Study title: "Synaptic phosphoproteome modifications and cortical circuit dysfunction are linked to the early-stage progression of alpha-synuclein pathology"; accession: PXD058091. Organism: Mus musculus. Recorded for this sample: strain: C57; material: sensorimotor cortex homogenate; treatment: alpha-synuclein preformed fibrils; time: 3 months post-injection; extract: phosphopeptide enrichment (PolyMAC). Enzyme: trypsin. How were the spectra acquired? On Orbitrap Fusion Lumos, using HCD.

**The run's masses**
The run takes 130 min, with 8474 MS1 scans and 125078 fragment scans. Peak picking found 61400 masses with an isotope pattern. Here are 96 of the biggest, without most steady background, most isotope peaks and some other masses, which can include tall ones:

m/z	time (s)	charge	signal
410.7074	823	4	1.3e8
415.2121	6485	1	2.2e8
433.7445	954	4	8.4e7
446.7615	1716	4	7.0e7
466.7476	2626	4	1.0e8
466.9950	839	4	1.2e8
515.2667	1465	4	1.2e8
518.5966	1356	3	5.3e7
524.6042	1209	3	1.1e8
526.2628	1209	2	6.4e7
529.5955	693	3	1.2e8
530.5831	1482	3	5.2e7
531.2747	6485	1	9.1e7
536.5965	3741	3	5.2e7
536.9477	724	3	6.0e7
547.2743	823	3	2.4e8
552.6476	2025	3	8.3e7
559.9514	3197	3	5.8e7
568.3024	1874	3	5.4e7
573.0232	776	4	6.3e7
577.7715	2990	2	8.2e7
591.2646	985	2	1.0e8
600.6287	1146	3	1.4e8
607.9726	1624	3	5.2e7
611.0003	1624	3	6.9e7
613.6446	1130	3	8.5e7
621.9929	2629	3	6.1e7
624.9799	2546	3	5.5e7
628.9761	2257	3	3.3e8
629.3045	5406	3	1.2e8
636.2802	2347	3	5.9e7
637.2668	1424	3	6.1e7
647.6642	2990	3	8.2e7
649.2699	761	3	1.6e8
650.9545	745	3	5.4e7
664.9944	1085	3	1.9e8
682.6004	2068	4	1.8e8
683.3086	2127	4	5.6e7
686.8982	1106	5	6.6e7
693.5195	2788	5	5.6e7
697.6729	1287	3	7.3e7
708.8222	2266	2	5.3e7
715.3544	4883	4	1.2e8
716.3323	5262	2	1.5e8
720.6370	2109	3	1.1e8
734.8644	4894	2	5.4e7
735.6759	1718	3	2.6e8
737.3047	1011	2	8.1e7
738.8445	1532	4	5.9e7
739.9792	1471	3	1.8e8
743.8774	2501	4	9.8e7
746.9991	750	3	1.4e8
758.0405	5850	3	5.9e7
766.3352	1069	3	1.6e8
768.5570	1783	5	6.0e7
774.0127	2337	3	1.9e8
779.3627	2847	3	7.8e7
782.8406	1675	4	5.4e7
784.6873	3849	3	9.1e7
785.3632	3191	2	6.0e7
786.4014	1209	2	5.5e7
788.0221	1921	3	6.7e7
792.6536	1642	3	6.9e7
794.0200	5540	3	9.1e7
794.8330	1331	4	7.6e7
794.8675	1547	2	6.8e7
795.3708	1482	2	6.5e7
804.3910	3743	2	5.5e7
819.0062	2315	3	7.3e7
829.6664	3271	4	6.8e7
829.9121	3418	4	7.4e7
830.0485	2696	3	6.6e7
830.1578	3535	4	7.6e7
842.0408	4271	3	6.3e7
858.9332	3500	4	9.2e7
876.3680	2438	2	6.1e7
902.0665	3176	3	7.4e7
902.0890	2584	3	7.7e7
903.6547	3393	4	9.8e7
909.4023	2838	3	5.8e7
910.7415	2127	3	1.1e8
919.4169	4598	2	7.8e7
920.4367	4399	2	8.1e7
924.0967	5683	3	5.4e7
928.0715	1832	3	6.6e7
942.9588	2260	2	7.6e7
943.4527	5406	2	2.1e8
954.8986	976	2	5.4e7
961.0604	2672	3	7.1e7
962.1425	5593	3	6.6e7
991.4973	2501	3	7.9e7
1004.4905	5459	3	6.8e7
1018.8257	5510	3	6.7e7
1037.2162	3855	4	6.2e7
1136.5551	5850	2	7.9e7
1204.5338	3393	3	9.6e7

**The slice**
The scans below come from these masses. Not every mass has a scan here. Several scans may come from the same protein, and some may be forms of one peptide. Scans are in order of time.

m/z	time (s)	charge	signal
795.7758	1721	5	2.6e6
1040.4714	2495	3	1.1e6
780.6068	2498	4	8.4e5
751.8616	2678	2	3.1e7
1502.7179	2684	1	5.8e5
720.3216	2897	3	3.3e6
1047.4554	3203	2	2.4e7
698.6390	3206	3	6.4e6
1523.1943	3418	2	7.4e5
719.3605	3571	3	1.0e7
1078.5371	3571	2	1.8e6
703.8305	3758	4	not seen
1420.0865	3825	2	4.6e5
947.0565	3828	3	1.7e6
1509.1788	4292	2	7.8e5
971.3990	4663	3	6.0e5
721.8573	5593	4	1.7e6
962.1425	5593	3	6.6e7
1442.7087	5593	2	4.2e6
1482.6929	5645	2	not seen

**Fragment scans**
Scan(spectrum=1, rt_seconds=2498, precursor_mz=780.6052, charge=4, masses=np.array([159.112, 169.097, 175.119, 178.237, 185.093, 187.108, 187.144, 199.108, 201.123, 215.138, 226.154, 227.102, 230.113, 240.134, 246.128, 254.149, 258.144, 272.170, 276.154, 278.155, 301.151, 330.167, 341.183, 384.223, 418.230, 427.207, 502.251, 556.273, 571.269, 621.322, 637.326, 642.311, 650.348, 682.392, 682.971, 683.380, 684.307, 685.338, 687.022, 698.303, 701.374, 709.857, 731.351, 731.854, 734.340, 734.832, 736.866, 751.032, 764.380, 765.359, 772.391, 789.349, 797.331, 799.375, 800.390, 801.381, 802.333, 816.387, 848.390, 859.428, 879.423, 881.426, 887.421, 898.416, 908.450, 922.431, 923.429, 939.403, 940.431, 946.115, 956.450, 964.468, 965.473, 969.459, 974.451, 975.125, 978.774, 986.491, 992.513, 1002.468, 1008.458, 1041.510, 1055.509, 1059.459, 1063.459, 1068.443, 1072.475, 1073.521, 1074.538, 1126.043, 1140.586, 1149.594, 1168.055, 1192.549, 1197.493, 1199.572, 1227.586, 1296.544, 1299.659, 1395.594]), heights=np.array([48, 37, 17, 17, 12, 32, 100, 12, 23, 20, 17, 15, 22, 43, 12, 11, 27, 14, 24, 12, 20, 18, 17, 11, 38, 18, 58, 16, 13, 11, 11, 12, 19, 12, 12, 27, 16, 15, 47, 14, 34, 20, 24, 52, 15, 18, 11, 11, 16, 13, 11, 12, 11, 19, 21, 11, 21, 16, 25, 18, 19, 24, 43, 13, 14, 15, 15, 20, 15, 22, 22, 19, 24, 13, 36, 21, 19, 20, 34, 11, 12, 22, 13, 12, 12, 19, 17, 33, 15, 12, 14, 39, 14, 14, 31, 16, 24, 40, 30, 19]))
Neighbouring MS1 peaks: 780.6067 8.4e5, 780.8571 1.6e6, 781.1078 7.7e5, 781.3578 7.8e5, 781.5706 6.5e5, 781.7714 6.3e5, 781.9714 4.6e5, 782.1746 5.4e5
Possible identities:
1. VSAEGEARSVSPGVTQAVVEEHC(+57.02)AS(+79.97)PEEK: 99%
From: Microtubule-associated protein 1B (Map1b, P14873)
Identified fragments: 159.112 (a2), 169.097 (b2-18), 187.108 (b2), 240.134 (b3-18), 254.149 (internal PGV), 258.144 (b3), 276.154 (y2), 301.151 (internal TQA), 341.183 (internal VSPG), 502.251 (y4), 571.269 (y5-98), 642.311 (y6-98), 682.971 (y18(3+)), 772.391 (a8), 800.390 (b8), 802.333 (y7-98), 848.390 (y15-98(2+)), 859.428 (a9), 887.421 (b9), 939.403 (y8-98), 969.459 (b10-17), 986.491 (b10), 1055.509 (b11-18), 1068.443 (y9-98), 1073.521 (b11), 1197.493 (y10-98), 1227.586 (b13), 1296.544 (y11-98)

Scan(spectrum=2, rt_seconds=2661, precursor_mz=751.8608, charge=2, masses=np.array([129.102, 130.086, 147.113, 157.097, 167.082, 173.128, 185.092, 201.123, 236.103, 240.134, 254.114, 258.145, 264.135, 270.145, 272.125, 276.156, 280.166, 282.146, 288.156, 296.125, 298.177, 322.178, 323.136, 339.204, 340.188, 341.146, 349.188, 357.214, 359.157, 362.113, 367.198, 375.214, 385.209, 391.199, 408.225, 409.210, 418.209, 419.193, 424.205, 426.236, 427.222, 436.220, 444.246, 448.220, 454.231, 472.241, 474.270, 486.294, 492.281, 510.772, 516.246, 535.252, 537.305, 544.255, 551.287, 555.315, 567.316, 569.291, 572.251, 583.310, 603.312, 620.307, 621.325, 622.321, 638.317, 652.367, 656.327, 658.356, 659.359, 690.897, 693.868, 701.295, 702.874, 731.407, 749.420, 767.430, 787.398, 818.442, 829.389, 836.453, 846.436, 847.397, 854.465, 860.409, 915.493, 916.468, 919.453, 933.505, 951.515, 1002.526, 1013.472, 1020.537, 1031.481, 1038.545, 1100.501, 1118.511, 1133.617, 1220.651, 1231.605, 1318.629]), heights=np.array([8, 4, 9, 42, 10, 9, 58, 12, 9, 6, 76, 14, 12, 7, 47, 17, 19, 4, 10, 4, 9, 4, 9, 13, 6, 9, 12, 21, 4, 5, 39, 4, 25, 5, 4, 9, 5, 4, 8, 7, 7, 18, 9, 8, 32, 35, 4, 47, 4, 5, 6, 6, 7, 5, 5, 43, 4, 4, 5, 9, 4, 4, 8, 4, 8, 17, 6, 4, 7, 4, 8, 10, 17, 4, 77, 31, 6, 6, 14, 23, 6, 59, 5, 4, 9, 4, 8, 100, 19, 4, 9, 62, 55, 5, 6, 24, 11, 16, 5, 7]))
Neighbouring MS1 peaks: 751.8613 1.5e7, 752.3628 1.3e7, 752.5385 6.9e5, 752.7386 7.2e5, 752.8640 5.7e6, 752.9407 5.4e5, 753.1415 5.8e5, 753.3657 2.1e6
Possible identities:
1. SPSLSPSPPS(+79.97)PIEK: 99%
From: Microtubule-associated protein 1B (Map1b, P14873)
Identified fragments: 129.102 (y1-18), 130.086 (y1-17), 147.113 (y1), 157.097 (a2), 167.082 (b2-18), 173.128 (internal SL-28), 185.092 (b2), 201.123 (internal SL), 254.114 (b3-18), 258.145 (y2-18), 264.135 (internal PSP-18), 270.145 (internal SLS-18), 272.125 (b3), 276.156 (y2), 280.166 (internal PSL-18), 282.146 (internal PSP), 288.156 (internal SLS), 298.177 (internal PSL), 322.178 (internal PIE-18), 340.188 (internal PIE), 357.214 (a4), 362.113 (internal PPS(+79.97)), 367.198 (b4-18), 375.214 (y7-98(2+)), 385.209 (b4), 424.205 (y7(2+)), 444.246 (a5), 454.231 (b5-18), 472.241 (b5), 486.294 (y4), 510.772 (y10-98(2+)), 516.246 (y9(2+)), 551.287 (b6-18), 555.315 (y5-98), 567.316 (y11-98(2+)), 569.291 (b6), 572.251 (internal PPS(+79.97)PI), 638.317 (b7-18), 652.367 (y6-98), 656.327 (b7), 659.359 (y13-98(2+)), 701.295 (internal PPS(+79.97)PIE), 702.874 (parent-98(2+)), 749.420 (y7-98), 829.389 (y7-18), 836.453 (y8-98), 847.397 (y7), 919.453 (b10-98), 933.505 (y9-98), 1013.472 (y9-18), 1020.537 (y10-98), 1031.481 (y9), 1100.501 (y10-18), 1118.511 (y10), 1133.617 (y11-98), 1220.651 (y12-98), 1231.605 (y11), 1318.629 (y12)

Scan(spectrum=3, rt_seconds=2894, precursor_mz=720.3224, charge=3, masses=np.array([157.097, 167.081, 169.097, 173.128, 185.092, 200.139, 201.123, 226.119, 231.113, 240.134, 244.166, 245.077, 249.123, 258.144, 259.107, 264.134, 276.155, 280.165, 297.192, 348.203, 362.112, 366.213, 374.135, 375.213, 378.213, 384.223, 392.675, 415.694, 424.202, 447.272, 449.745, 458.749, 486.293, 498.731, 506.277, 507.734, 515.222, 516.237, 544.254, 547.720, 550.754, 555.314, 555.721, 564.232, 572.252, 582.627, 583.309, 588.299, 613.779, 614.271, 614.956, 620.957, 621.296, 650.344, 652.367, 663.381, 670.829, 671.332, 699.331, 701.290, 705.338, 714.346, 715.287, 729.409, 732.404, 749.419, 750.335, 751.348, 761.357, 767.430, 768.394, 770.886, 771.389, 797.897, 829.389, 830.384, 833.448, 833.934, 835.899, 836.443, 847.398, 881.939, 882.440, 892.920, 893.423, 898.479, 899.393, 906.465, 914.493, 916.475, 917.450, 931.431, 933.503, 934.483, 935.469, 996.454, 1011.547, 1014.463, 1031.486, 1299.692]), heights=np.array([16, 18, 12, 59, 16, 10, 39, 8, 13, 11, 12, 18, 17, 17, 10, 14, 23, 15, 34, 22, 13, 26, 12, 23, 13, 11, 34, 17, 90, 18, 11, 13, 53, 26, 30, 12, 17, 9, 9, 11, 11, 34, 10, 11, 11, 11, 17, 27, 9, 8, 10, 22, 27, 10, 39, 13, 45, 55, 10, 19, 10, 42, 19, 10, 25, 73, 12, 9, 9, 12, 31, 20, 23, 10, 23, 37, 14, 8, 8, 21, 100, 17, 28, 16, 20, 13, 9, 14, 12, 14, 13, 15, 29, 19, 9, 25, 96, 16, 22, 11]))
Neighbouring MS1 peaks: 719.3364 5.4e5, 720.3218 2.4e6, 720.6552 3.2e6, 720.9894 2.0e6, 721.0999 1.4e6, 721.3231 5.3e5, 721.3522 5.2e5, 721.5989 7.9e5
Relative to scan 2, the neutral mass is about 656.24 Da heavier. Shared peaks include scan 2's y2, y4, y7, y7(2+), y9 and y9(2+).
Possible identities:
1. LSPAKS(+79.97)PSLS(+79.97)PSPPS(+79.97)PIEK: 60%
2. LSPAKS(+79.97)PS(+79.97)LSPSPPS(+79.97)PIEK: 25%
3. LS(+79.97)PAKSPSLS(+79.97)PSPPS(+79.97)PIEK: 5%
Too few site-determining ions to place the modification firmly.
From: Microtubule-associated protein 1B (Map1b, P14873)
Identified fragments (top candidate): 173.128 (a2), 201.123 (b2), 258.144 (y2-18), 276.155 (y2), 280.165 (b3-18), 297.192 (internal PAK), 362.112 (internal PPS(+79.97)), 375.213 (y7-98(2+)), 384.223 (internal SPAK), 415.694 (b8-18(2+)), 424.202 (y7(2+)), 486.293 (y4), 507.734 (y9-17(2+)), 516.237 (y9(2+)), 550.754 (y10-98(2+)), 555.314 (y5-98), 652.367 (y6-98), 663.381 (b7-98), 699.331 (y13-98(2+)), 701.290 (internal PPS(+79.97)PIE), 749.419 (y7-98), 750.335 (y6), 761.357 (b7), 829.389 (y7-18), 830.384 (b8-18), 836.443 (y8-98), 847.398 (y7), 893.423 (b17-98(2+)), 933.503 (y9-98), 1014.463 (y9-17), 1031.486 (y9)

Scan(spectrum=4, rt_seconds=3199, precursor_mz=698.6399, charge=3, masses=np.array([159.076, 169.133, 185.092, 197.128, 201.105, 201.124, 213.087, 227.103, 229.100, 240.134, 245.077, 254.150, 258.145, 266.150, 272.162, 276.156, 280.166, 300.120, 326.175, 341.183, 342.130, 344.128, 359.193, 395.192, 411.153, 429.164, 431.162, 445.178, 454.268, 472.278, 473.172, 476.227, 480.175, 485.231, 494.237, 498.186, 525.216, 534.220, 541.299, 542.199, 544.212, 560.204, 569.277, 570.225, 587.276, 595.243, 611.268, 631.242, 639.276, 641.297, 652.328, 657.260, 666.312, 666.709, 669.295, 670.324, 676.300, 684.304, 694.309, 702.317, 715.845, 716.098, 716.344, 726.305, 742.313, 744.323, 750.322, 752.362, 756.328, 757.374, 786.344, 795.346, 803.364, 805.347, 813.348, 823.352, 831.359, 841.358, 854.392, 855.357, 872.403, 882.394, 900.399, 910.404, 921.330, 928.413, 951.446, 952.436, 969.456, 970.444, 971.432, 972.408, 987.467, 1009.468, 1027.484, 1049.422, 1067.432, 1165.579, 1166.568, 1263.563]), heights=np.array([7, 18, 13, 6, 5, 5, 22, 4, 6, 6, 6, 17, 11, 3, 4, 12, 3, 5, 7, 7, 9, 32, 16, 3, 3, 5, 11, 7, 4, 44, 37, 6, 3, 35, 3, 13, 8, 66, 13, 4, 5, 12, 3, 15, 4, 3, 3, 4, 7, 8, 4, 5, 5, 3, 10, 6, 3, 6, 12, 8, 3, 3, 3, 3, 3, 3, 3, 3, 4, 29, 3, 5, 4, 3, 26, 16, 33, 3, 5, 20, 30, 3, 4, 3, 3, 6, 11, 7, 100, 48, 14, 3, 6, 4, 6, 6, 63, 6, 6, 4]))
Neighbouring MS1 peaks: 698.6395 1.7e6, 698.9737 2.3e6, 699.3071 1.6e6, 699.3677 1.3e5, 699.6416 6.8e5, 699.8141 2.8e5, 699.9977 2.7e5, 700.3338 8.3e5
Possible identities:
1. ASLSPMDEPVPDSES(+79.97)PVEK: 99%
From: Microtubule-associated protein 1B (Map1b, P14873)
Identified fragments: 159.076 (b2), 169.133 (internal PV-28), 185.092 (internal SP), 197.128 (internal PV), 201.105 (internal PM-28), 201.124 (internal SL), 213.087 (internal PD), 227.103 (internal EP), 229.100 (internal PM), 245.077 (internal DE), 254.150 (b3-18), 258.145 (y2-18), 272.162 (b3), 276.156 (y2), 300.120 (internal PDS), 326.175 (internal EPV), 341.183 (b4-18), 342.130 (internal DEP), 344.128 (internal PMD), 359.193 (b4), 429.164 (internal PDSE), 431.162 (internal SPMD), 454.268 (y4-18), 472.278 (y4), 473.172 (internal PMDE), 485.231 (y9-98(2+)), 525.216 (y9-18(2+)), 534.220 (y9(2+)), 541.299 (y5-98), 569.277 (b6-18), 570.225 (internal PMDEP), 639.276 (y5), 669.295 (internal PMDEPV), 684.304 (b7-18), 702.317 (b7), 757.374 (y7-98), 803.364 (a8), 813.348 (b8-18), 831.359 (b8), 855.357 (y7), 872.403 (y8-98), 910.404 (b9-18), 928.413 (b9), 969.456 (y9-98), 1009.468 (b10-18), 1027.484 (b10), 1049.422 (y9-18), 1067.432 (y9), 1165.579 (y11-98), 1263.563 (y11)

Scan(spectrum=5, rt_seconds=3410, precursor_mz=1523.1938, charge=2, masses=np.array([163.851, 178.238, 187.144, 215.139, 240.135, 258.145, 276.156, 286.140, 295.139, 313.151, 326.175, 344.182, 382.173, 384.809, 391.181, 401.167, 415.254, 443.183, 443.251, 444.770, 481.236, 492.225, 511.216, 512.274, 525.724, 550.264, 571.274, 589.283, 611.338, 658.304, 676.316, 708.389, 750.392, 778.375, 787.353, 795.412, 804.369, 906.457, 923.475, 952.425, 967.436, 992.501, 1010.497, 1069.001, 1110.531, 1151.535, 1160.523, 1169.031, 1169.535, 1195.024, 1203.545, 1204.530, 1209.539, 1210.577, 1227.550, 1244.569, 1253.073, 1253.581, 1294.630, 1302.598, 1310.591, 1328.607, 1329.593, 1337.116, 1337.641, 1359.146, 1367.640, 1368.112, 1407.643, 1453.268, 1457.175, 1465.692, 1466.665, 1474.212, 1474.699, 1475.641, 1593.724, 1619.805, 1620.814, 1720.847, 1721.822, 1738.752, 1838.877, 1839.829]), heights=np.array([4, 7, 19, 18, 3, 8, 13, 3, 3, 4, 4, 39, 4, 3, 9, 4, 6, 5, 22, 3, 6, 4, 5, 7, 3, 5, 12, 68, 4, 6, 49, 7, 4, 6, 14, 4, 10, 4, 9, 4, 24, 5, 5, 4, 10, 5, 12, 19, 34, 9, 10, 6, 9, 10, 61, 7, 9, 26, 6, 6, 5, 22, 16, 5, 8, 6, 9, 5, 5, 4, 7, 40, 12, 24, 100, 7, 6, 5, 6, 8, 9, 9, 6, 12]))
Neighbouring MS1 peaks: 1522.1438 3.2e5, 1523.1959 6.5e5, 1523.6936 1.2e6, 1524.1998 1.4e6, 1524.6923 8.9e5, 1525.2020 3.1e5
Possible identities:
1. TLEVVS(+79.97)PSQSVTGSAGHTPYYQSPTDEK: 85%
From: Microtubule-associated protein 1B (Map1b, P14873)
Identified fragments: 187.144 (a2), 215.139 (b2), 258.145 (y2-18), 276.156 (y2), 286.140 (internal SPT), 295.139 (internal PSQ-18), 313.151 (internal PSQ), 326.175 (b3-18), 344.182 (b3), 391.181 (y3), 401.167 (internal SPTD), 415.254 (a4), 443.251 (b4), 492.225 (y4), 571.274 (y5-18), 589.283 (y5), 611.338 (b6-98), 658.304 (y6-18), 676.316 (y6), 708.389 (b7-98), 787.353 (y7-17), 804.369 (y7), 923.475 (b9-98), 967.436 (y8), 1160.523 (y22-17(2+)), 1169.031 (y22(2+)), 1169.535 (y22(2+) M+1), 1203.545 (y23-98(2+)), 1209.539 (y10-18), 1227.550 (y10), 1253.073 (y24-98(2+)), 1253.581 (y24-98(2+) M+1), 1302.598 (y25-98(2+)), 1310.591 (y11-18), 1328.607 (y11), 1474.212 (parent-98(2+)), 1593.724 (y14), 1619.805 (b17-98), 1620.814 (b17-98 M+1), 1720.847 (b18-98)

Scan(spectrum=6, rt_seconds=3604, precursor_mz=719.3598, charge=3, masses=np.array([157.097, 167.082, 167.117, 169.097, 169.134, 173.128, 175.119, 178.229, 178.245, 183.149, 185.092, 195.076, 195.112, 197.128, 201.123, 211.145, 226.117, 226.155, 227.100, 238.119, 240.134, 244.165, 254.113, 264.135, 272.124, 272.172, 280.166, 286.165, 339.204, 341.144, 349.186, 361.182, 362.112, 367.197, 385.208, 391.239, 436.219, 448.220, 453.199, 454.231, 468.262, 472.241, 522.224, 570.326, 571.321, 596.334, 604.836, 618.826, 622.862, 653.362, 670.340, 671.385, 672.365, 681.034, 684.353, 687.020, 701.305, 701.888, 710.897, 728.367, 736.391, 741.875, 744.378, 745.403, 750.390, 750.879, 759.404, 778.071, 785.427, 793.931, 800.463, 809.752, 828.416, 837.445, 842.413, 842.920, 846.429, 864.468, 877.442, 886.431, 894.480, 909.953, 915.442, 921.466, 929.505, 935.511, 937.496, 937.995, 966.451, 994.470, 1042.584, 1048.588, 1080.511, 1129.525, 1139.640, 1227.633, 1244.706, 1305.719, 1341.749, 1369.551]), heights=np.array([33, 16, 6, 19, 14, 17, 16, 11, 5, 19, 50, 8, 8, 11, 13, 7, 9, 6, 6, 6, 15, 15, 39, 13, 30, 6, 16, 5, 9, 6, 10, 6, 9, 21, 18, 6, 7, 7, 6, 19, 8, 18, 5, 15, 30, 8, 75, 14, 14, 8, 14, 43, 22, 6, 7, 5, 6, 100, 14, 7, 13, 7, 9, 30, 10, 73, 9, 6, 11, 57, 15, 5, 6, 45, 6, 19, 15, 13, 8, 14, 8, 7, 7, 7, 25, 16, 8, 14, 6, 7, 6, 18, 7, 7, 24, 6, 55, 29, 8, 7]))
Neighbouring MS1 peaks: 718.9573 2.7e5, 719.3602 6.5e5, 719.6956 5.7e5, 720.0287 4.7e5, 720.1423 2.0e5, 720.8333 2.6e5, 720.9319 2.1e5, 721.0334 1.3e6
Relative to scan 2, this peptide measures about 653.35 Da heavier. Shared peaks include scan 2's b2, b3, b4 and b5. Shifted by that mass, divided by the ion's charge: that scan's y1 to 800.463 (y7 here), y2 to 929.505 (y8 here), y4 to 1139.640 (y10 here), y7(2+) to 750.879 (y13(2+) here), y9(2+) to 842.920 (y15(2+) here).
Possible identities:
1. SPSLSPSPPS(+79.97)PIEKTPLGER: 99%
From: Microtubule-associated protein 1B (Map1b, P14873)
Identified fragments: 157.097 (a2), 167.082 (b2-18), 167.117 (internal PP-28), 173.128 (internal SL-28), 175.119 (y1), 183.149 (internal PI-28), 185.092 (b2), 195.112 (internal PP), 201.123 (internal SL), 211.145 (internal PI), 254.113 (b3-18), 272.124 (b3), 286.165 (y5(2+)), 361.182 (y3), 362.112 (internal PPS(+79.97)), 367.197 (b4-18), 385.208 (b4), 454.231 (b5-18), 472.241 (b5), 570.326 (y10(2+)), 571.321 (y5), 604.836 (y11-98(2+)), 653.362 (y12-98(2+)), 672.365 (y6), 701.888 (y13-98(2+)), 741.875 (y13-18(2+)), 745.403 (y14-98(2+)), 750.879 (y13(2+)), 793.931 (y15-98(2+)), 800.463 (y7), 837.445 (y16-98(2+)), 842.920 (y15(2+)), 886.431 (y16(2+)), 929.505 (y8), 937.496 (y18-98(2+)), 937.995 (y18-98(2+) M+1), 1042.584 (y9), 1139.640 (y10), 1305.719 (y12-98)

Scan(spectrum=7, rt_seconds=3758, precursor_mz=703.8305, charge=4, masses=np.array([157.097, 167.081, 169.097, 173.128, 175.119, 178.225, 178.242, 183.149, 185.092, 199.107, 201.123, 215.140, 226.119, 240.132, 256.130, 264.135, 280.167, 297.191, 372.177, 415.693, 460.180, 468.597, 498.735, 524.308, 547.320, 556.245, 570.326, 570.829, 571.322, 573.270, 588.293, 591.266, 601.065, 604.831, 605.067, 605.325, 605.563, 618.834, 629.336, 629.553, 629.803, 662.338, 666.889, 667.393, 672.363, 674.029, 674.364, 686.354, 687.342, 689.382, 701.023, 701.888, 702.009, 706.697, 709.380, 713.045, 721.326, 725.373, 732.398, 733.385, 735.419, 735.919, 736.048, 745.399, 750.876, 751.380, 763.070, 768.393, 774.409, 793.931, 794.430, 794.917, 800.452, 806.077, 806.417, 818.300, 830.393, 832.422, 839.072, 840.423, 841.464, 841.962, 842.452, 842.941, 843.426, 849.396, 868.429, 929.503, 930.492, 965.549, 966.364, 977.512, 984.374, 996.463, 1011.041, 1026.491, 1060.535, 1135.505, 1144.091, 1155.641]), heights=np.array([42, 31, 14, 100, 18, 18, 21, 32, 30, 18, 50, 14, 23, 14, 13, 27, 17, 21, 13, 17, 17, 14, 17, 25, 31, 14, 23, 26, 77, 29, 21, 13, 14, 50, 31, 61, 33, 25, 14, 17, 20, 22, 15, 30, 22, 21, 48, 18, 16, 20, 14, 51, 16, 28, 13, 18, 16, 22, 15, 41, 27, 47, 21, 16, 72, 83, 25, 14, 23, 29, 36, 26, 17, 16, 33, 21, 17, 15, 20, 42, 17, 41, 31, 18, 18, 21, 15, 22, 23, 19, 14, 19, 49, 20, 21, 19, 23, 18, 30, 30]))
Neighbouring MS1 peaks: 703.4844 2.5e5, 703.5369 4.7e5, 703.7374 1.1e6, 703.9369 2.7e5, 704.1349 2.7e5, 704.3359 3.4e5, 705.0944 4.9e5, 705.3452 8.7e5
Possible identities:
1. LSPAKS(+79.97)PS(+79.97)LSPSPPS(+79.97)PIEKTPLGER: 35%
2. LSPAKS(+79.97)PSLS(+79.97)PSPPS(+79.97)PIEKTPLGER: 35%
3. LS(+79.97)PAKS(+79.97)PSLSPSPPS(+79.97)PIEKTPLGER: 10%
4. LSPAKSPS(+79.97)LS(+79.97)PSPPS(+79.97)PIEKTPLGER: 10%
Too few site-determining ions to place the modification firmly.
From: Microtubule-associated protein 1B (Map1b, P14873)
Identified fragments (top candidate): 173.128 (a2), 175.119 (y1), 201.123 (b2), 256.130 (internal SPA), 280.167 (b3-18), 297.191 (internal PAK), 372.177 (b7-18(2+)), 415.693 (b8-98(2+)), 570.326 (y10(2+)), 570.829 (y10(2+) M+1), 571.322 (y5), 604.831 (y11-98(2+)), 672.363 (y6), 701.888 (y13-98(2+)), 745.399 (y14-98(2+)), 750.876 (y13(2+)), 751.380 (y13(2+) M+1), 793.931 (y15-98(2+)), 794.430 (y15-98(2+) M+1), 800.452 (y7), 830.393 (b8-98), 929.503 (y8), 1026.491 (y18(2+))

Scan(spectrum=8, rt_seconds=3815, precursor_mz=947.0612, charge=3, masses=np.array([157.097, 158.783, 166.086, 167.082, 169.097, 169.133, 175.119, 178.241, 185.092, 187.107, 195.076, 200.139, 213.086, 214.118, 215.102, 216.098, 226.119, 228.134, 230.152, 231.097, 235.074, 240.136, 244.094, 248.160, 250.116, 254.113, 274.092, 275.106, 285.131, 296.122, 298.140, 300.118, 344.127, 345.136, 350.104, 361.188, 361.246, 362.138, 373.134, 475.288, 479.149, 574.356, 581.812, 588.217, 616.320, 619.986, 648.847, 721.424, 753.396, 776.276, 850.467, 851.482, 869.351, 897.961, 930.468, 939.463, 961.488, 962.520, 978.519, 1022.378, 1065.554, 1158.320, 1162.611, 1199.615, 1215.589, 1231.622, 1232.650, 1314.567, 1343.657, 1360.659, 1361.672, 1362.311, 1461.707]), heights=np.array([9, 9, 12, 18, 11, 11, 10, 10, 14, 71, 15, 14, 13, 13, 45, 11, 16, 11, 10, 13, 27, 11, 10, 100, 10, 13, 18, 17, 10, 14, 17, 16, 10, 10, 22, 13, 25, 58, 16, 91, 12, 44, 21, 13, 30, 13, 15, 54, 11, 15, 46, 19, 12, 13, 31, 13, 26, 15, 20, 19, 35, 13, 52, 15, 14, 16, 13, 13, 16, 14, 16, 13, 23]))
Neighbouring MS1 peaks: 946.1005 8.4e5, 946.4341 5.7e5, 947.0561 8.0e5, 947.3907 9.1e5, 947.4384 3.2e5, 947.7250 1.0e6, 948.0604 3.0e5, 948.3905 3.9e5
Possible identities:
1. DVM(+15.99)SDETNNEETES(+79.97)PSQEFVNITK: 90%
From: Microtubule-associated protein 1B (Map1b, P14873)
Identified fragments: 157.097 (internal PS-28), 167.082 (internal PS-18), 185.092 (internal PS), 187.107 (a2), 200.139 (internal NI-28), 213.086 (internal ET-18), 214.118 (internal VN), 215.102 (b2), 216.098 (internal TN), 228.134 (internal NI), 230.152 (y2-18), 231.097 (internal ET), 235.074 (internal M(+15.99)S), 244.094 (internal NE), 248.160 (y2), 298.140 (b3-64), 344.127 (b3-18), 350.104 (internal M(+15.99)SD), 361.188 (internal FVN), 361.246 (y3), 362.138 (b3), 373.134 (internal NEE), 475.288 (y4), 574.356 (y5), 581.812 (y10(2+)), 616.320 (y11-98(2+)), 721.424 (y6), 776.276 (b7-18), 850.467 (y7), 961.488 (y8-17), 978.519 (y8), 1022.378 (b9), 1065.554 (y9), 1162.611 (y10), 1231.622 (y11-98), 1461.707 (y13-98)

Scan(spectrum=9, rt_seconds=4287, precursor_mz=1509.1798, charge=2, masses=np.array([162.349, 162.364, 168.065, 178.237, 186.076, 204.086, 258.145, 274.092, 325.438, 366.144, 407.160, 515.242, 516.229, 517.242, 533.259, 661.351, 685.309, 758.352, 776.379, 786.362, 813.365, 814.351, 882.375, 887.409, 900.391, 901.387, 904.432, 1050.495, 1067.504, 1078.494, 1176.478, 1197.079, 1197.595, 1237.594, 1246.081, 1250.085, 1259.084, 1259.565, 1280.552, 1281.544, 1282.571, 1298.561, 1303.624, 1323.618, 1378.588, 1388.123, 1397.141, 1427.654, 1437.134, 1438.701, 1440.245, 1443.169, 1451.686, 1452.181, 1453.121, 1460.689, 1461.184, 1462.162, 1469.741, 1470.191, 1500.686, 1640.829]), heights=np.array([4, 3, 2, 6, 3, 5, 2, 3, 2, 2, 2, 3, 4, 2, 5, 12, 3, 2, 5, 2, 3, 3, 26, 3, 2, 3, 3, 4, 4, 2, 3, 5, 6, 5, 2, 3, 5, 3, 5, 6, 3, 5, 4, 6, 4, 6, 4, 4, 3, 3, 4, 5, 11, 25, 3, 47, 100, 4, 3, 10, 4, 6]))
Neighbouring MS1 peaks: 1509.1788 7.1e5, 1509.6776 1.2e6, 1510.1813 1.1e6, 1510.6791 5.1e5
Possible identities:
1. (-17.03)-QGFPDRESPVSDLTS(+79.97)TGLYQDKQEEK: 30%
2. (-17.03)-QGFPDRESPVSDLT(+79.97)STGLYQDKQEEK: 25%
3. (-17.03)-QGFPDRESPVSDLTST(+79.97)GLYQDKQEEK: 15%
4. (-17.03)-QGFPDRES(+79.97)PVSDLTSTGLYQDKQEEK: 15%
Too few site-determining ions to place the modification firmly.
From: Microtubule-associated protein 1B (Map1b, P14873)
Identified fragments (top candidate): 258.145 (y2-18), 515.242 (y4-18), 516.229 (y4-17), 533.259 (y4), 661.351 (y5), 776.379 (y6), 813.365 (b7), 882.375 (b8-18), 887.409 (y7-17), 900.391 (b8), 904.432 (y7), 1050.495 (y18-18(2+)), 1067.504 (y8), 1078.494 (b10-18), 1237.594 (y10), 1280.552 (b12-18), 1281.544 (b12-17), 1298.561 (b12), 1500.686 (parent-17(2+))

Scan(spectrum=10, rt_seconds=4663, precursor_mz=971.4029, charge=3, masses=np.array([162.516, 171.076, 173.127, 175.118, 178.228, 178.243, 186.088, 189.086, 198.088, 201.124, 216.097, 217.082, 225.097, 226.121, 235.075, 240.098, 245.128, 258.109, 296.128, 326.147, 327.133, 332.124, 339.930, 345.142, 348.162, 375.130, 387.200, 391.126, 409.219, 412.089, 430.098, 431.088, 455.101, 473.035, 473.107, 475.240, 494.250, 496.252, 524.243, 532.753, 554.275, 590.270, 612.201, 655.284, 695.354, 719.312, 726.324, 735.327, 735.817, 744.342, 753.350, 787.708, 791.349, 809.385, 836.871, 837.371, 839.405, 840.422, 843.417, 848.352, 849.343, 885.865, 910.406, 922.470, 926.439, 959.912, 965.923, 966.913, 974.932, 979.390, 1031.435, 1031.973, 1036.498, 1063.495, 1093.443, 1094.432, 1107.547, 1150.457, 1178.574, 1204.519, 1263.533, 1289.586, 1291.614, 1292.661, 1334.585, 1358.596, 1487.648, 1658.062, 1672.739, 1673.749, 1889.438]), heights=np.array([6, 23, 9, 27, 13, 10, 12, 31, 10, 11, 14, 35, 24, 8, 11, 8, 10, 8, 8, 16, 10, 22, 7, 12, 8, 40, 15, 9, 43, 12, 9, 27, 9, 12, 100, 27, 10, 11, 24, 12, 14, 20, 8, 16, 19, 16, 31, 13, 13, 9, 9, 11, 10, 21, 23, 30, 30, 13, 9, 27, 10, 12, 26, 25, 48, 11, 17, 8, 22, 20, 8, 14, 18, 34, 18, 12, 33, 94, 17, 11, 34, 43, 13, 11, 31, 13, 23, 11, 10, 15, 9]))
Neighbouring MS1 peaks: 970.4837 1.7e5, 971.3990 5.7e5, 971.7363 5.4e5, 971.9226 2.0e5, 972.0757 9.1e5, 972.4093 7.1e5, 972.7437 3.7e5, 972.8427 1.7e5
Possible identities:
1. SEQSSM(+15.99)SIEFGQES(+79.97)PEHSLAMDFSR: 99%
From: Microtubule-associated protein 1B (Map1b, P14873)
Identified fragments: 175.118 (y1), 189.086 (a2), 217.082 (b2), 245.128 (y2-17), 327.133 (b3-18), 345.142 (b3), 409.219 (y3), 524.243 (y4), 655.284 (y5), 726.324 (y6), 836.871 (y15-98(2+)), 837.371 (y15-98(2+) M+1), 839.405 (y7), 848.352 (b8-18), 885.865 (y15(2+)), 910.406 (y16-98(2+)), 926.439 (y8), 974.932 (y17-98(2+)), 1063.495 (y9), 1289.586 (y11), 1358.596 (y12-98), 1487.648 (y13-98), 1672.739 (y15-98), 1673.749 (y15-98 M+1)

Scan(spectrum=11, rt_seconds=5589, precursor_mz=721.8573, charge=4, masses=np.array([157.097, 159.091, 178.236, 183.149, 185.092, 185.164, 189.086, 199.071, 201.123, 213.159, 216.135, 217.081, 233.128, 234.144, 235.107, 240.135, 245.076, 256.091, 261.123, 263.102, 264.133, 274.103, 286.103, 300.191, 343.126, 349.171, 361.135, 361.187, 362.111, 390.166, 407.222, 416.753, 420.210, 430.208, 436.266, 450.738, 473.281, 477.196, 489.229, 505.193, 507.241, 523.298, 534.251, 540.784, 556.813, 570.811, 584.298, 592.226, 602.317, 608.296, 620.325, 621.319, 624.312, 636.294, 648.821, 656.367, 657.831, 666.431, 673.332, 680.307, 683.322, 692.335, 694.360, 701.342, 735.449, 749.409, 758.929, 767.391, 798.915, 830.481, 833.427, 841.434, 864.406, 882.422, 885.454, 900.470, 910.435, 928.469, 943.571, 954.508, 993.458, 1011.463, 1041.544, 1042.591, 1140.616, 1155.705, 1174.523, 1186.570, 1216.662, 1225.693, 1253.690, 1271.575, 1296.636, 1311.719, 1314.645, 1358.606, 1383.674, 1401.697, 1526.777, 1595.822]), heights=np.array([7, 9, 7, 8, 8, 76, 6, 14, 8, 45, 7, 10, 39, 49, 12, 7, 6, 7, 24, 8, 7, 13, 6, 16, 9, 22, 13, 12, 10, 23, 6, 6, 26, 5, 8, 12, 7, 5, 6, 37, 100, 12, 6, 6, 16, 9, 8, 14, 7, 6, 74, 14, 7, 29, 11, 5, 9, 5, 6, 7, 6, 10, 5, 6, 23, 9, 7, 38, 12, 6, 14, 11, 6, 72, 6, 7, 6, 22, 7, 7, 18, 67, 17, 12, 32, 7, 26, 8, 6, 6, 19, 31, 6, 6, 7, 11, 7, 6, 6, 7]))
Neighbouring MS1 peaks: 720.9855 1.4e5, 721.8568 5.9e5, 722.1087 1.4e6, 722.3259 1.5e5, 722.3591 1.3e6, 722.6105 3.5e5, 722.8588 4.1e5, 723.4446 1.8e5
Possible identities:
1. VLSPLRS(+79.97)PPLLGSESPYEDFLSADSK: 98%
From: Microtubule-associated protein 1B (Map1b, P14873)
Identified fragments: 157.097 (internal SP-28), 185.092 (internal SP), 185.164 (a2), 189.086 (internal SE-28), 199.071 (internal SE-18), 201.123 (internal LS), 213.159 (b2), 216.135 (y2-18), 217.081 (internal SE), 233.128 (internal PY-28), 234.144 (y2), 235.107 (internal DF-28), 245.076 (internal ED), 256.091 (internal GSE-18), 261.123 (internal PY), 263.102 (internal DF), 274.103 (internal GSE), 300.191 (b3), 349.171 (y3), 361.135 (internal GSES), 362.111 (internal S(+79.97)PP), 390.166 (internal PYE), 416.753 (b8-98(2+)), 420.210 (y4), 477.196 (internal ESPY), 489.229 (y5-18), 505.193 (internal PYED), 507.241 (y5), 570.811 (b10(2+)), 602.317 (y6-18), 620.325 (y6), 636.294 (y11(2+)), 666.431 (b6), 735.449 (b7-98), 767.391 (y7), 833.427 (b7), 864.406 (y8-18), 882.422 (y8), 928.469 (b17-18(2+)), 993.458 (y9-18), 1011.463 (y9), 1140.616 (b10), 1174.523 (y10), 1253.690 (b11), 1271.575 (y11), 1358.606 (y12), 1595.822 (b15-18)

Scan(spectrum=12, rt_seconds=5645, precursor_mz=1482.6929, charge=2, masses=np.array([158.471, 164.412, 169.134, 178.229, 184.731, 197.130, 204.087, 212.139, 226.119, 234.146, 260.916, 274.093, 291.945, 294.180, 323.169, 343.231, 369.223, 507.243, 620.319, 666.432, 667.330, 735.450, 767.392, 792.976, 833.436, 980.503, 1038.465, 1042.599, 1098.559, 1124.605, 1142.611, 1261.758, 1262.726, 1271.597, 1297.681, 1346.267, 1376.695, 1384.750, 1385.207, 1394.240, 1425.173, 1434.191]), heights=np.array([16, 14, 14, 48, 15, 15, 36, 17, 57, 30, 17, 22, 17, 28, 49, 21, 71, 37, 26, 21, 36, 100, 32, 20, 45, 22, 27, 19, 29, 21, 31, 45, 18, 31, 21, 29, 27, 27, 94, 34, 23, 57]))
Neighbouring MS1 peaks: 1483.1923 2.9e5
Relative to scan 11, the neutral mass is about 79.97 Da heavier. The peaks in common include scan 11's b6, b7, y2, y5, y6, y7 and y11.
Possible identities:
1. VLSPLRS(+79.97)PPLLGSES(+79.97)PYEDFLSADSK: 70%
2. VLSPLRS(+79.97)PPLLGS(+79.97)ESPYEDFLSADSK: 15%
Too few site-determining ions to place the modification firmly.
From: Microtubule-associated protein 1B (Map1b, P14873)
Identified fragments (top candidate): 234.146 (y2), 507.243 (y5), 620.319 (y6), 666.432 (b6), 735.450 (b7-98), 767.392 (y7), 833.436 (b7), 1271.597 (y11)

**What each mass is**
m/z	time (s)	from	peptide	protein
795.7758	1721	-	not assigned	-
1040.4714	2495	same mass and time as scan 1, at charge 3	VSAEGEARSVSPGVTQAVVEEHC(+57.02)AS(+79.97)PEEK	Map1b
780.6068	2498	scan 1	VSAEGEARSVSPGVTQAVVEEHC(+57.02)AS(+79.97)PEEK	Map1b
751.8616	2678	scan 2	SPSLSPSPPS(+79.97)PIEK	Map1b
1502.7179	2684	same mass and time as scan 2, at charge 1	SPSLSPSPPS(+79.97)PIEK	Map1b
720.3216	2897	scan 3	LSPAKS(+79.97)PSLS(+79.97)PSPPS(+79.97)PIEK (site uncertain)	Map1b
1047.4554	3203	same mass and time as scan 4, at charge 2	ASLSPMDEPVPDSES(+79.97)PVEK	Map1b
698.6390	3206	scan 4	ASLSPMDEPVPDSES(+79.97)PVEK	Map1b
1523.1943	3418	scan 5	TLEVVS(+79.97)PSQSVTGSAGHTPYYQSPTDEK	Map1b
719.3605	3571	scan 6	SPSLSPSPPS(+79.97)PIEKTPLGER	Map1b
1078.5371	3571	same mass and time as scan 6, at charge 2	SPSLSPSPPS(+79.97)PIEKTPLGER	Map1b
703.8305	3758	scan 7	LSPAKS(+79.97)PS(+79.97)LSPSPPS(+79.97)PIEKTPLGER (site uncertain)	Map1b
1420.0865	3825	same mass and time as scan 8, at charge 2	DVM(+15.99)SDETNNEETES(+79.97)PSQEFVNITK	Map1b
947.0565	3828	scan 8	DVM(+15.99)SDETNNEETES(+79.97)PSQEFVNITK	Map1b
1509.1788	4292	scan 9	(-17.03)-QGFPDRESPVSDLTS(+79.97)TGLYQDKQEEK (site uncertain)	Map1b
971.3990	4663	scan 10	SEQSSM(+15.99)SIEFGQES(+79.97)PEHSLAMDFSR	Map1b
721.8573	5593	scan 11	VLSPLRS(+79.97)PPLLGSESPYEDFLSADSK	Map1b
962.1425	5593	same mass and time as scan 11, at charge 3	VLSPLRS(+79.97)PPLLGSESPYEDFLSADSK	Map1b
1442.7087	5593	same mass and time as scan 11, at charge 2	VLSPLRS(+79.97)PPLLGSESPYEDFLSADSK	Map1b
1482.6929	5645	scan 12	VLSPLRS(+79.97)PPLLGSES(+79.97)PYEDFLSADSK (site uncertain)	Map1b

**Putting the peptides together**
- Scans 1, 2, 3, 4, 5, 6, 7, 8, 9, 10, 11 and 12: 11 peptides of Microtubule-associated protein 1B (Map1b, P14873). These scans cover residues 1138-1161, 1246-1270, 1283-1339, 1370-1414, 1431-1456 and 1636-1660 of its 2464 residues.